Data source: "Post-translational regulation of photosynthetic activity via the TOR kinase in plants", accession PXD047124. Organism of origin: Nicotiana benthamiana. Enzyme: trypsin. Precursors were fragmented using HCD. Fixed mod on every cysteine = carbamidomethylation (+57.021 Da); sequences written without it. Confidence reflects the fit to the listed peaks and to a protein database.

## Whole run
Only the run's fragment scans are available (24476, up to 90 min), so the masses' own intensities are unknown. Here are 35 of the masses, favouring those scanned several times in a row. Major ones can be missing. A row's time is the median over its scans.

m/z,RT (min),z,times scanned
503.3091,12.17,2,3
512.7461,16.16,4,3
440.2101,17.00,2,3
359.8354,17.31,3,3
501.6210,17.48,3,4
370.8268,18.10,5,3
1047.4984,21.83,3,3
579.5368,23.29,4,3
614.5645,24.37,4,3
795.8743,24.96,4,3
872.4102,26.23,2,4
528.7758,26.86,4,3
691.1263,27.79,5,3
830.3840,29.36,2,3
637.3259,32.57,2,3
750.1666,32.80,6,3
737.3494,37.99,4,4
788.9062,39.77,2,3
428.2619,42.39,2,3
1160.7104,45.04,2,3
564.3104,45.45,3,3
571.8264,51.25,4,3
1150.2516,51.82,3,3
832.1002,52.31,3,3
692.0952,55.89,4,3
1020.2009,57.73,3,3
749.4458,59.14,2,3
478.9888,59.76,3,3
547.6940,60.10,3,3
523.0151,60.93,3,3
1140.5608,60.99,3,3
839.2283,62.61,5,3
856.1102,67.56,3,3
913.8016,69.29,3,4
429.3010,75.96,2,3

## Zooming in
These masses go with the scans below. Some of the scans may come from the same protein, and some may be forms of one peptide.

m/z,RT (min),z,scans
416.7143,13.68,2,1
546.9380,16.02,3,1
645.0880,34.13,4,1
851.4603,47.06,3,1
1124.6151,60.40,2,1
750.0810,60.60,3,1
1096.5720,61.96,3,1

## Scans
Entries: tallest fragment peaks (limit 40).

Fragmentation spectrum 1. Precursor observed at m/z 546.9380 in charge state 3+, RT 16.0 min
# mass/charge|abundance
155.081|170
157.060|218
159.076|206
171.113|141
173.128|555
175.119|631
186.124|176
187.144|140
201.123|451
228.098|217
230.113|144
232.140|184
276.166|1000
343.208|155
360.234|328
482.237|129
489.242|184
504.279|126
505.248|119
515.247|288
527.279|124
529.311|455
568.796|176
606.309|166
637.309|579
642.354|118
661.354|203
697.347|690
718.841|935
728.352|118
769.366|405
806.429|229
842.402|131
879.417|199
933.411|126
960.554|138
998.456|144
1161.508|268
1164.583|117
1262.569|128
Labelled peaks: 159.08 SA internal | 173.13 a2 | 175.12 y1 | 201.12 b2 | 276.17 y2 | 504.28 y4 | 637.31 y12++ | 718.84 y13++ | 769.37 y14++
Peptide: VTYGSARAPDDLDTR selected as M+2
P(correct): 99%
From: D-3-phosphoglycerate dehydrogenase (LOC104210880, A0A1U7UZI5, Nicotiana sylvestris)

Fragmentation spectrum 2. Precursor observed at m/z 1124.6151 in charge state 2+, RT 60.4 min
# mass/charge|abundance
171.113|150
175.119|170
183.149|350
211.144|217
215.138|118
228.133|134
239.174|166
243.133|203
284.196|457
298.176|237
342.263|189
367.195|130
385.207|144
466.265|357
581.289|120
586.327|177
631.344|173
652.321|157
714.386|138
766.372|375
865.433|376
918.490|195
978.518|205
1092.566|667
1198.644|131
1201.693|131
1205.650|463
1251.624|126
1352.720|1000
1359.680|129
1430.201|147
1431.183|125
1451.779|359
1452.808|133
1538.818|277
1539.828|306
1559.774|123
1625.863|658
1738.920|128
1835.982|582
Labelled peaks: 171.11 b2 | 183.15 PI-CO internal | 211.14 PI internal | 215.14 IE-CO internal | 228.13 IN internal | 243.13 IE internal | 284.20 b3 | 298.18 PIS internal | 385.21 PISS internal | 466.27 y4 | 581.29 y5 | 631.34 PISSVF internal | 652.32 y6 | 766.37 y7 | 865.43 y8 | 918.49 y17++ | 978.52 y9 | 1092.57 y10 | 1205.65 y11 | 1352.72 y12 | 1451.78 y13 | 1538.82 y14 | 1539.83 y14 13C | 1625.86 y15 | 1738.92 y16 | 1835.98 y17
Peptide: GLIEPISSVFINLVNADFTAK
P(correct): 99%
From: D-3-phosphoglycerate dehydrogenase (LOC104210880, A0A1U7UZI5, Nicotiana sylvestris)

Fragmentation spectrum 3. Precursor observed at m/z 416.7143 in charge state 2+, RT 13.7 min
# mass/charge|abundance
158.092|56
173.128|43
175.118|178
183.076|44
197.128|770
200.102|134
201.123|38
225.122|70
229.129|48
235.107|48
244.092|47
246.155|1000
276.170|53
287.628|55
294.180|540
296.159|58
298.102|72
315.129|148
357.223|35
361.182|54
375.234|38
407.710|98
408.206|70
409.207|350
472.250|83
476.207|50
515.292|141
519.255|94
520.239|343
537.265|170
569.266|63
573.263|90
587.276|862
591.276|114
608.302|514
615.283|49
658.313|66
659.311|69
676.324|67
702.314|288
Labelled peaks: 158.09 y1-NH3 | 175.12 y1 | 229.13 y2-NH3 | 246.16 y2 | 357.22 b3 | 361.18 y3 | 407.71 precursor-H2O++ | 408.21 precursor-NH3++ | 472.25 b4 | 476.21 y4 | 569.27 b5-H2O | 587.28 b5 | 658.31 b6 | 676.32 y6
Peptide: RSIDDAR
P(correct): 90%
From: Pentatricopeptide repeat-containing protein At3g58590 (LOC104242309, A0A1U7XUE7, Nicotiana sylvestris)

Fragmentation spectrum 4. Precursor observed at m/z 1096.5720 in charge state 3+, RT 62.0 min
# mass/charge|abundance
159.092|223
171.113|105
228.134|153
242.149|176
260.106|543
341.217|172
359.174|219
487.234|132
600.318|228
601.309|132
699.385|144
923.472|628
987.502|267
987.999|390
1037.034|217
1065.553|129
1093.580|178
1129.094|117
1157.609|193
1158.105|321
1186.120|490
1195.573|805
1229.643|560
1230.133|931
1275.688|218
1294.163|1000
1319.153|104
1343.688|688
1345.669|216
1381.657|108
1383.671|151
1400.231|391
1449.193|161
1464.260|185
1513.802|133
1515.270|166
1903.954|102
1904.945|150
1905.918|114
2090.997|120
Labelled peaks: none made
Peptide: not identified

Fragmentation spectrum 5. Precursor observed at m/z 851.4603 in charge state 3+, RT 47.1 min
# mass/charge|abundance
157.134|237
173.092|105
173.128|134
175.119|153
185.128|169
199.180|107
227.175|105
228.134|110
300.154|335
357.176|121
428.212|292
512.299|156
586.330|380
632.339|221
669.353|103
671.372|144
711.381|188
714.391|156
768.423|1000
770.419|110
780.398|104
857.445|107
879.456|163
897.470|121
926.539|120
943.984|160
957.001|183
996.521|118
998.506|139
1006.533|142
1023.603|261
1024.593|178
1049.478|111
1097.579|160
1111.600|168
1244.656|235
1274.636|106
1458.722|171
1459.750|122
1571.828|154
Labelled peaks: 157.13 a2 | 185.13 b2 | 300.15 b3 | 357.18 LDAG internal | 428.21 b5 | 671.37 y6 | 768.42 y7 | 857.45 y16++ | 879.46 y8-H2O | 897.47 y8 | 957.00 y18++ | 996.52 y9 | 1006.53 y19++ | 1097.58 y10 | 1244.66 y11 | 1571.83 y14
Peptide: ALDAGIVAQAALDVFTVEPPPKDSK
P(correct): 99%
From: D-3-phosphoglycerate dehydrogenase (LOC104210880, A0A1U7UZI5, Nicotiana sylvestris)

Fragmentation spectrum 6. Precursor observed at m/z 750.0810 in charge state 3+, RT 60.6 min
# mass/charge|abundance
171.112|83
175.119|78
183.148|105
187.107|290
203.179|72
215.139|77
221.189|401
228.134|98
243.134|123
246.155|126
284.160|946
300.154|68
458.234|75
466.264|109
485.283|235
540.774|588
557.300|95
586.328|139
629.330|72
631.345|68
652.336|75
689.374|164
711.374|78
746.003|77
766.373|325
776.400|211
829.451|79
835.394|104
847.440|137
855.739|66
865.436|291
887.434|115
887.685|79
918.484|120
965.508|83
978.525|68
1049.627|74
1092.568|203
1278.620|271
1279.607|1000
Same neutral mass as scan 2, in a different charge state and at about the same time. The peaks in common include scan 2's b2, y4, y6, y7, y8, y9 and y10.
Labelled peaks: 171.11 b2 | 466.26 y4 | 652.34 y6 | 766.37 y7 | 865.44 y8 | 978.53 y9 | 1092.57 y10
Peptide: GLIEPISSVFINLVNADFTAK
P(correct): 90%
From: D-3-phosphoglycerate dehydrogenase (LOC104210880, A0A1U7UZI5, Nicotiana sylvestris)

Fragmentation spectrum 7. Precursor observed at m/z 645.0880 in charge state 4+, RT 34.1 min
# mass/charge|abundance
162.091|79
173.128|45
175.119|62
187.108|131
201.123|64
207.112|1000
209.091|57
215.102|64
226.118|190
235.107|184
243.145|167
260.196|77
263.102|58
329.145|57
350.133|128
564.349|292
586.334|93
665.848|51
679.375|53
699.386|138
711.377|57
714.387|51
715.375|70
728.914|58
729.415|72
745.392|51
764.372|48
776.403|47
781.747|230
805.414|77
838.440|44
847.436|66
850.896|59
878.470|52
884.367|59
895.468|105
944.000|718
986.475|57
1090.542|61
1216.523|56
Labelled peaks: 173.13 SI-CO internal | 187.11 DV-CO internal | 201.12 SI internal | 207.11 a2 | 215.10 DV internal | 235.11 b2 | 243.15 NK internal | 260.20 y2 | 263.10 FD internal | 329.15 DVN internal | 350.13 b3 | 564.35 y12++ | 679.38 y14++ | 728.91 y15++ | 729.42 y15++ 13C | 781.75 y23+++ | 895.47 y18++ | 944.00 y19++
Peptide: SFDVNKPGFEVDDIRGGVAGGSILK
P(correct): 90%
From: protein-synthesizing GTPase (LOC104231338, A0A1U7X6U9, Nicotiana sylvestris)

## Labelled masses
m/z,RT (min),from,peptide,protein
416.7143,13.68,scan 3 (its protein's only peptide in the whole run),RSIDDAR,Pentatricopeptide repeat-containing protein At3g58590 (A0A1U7XUE7) (rests on one peptide)
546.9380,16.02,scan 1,VTYGSARAPDDLDTR selected as M+2,D-3-phosphoglycerate dehydrogenase (A0A1U7UZI5)
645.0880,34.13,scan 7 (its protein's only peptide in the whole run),SFDVNKPGFEVDDIRGGVAGGSILK,protein-synthesizing GTPase (A0A1U7X6U9) (rests on one peptide)
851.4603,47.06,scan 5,ALDAGIVAQAALDVFTVEPPPKDSK,D-3-phosphoglycerate dehydrogenase (A0A1U7UZI5)
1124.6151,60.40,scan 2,GLIEPISSVFINLVNADFTAK,D-3-phosphoglycerate dehydrogenase (A0A1U7UZI5)
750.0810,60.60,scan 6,GLIEPISSVFINLVNADFTAK,D-3-phosphoglycerate dehydrogenase (A0A1U7UZI5)
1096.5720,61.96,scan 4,unknown,-

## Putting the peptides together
- Scans 1, 2, 5 and 6: 3 peptides of D-3-phosphoglycerate dehydrogenase (LOC104210880, A0A1U7UZI5, Nicotiana sylvestris). These scans cover residues 298-322, 409-423 and 432-452 of its 598 residues.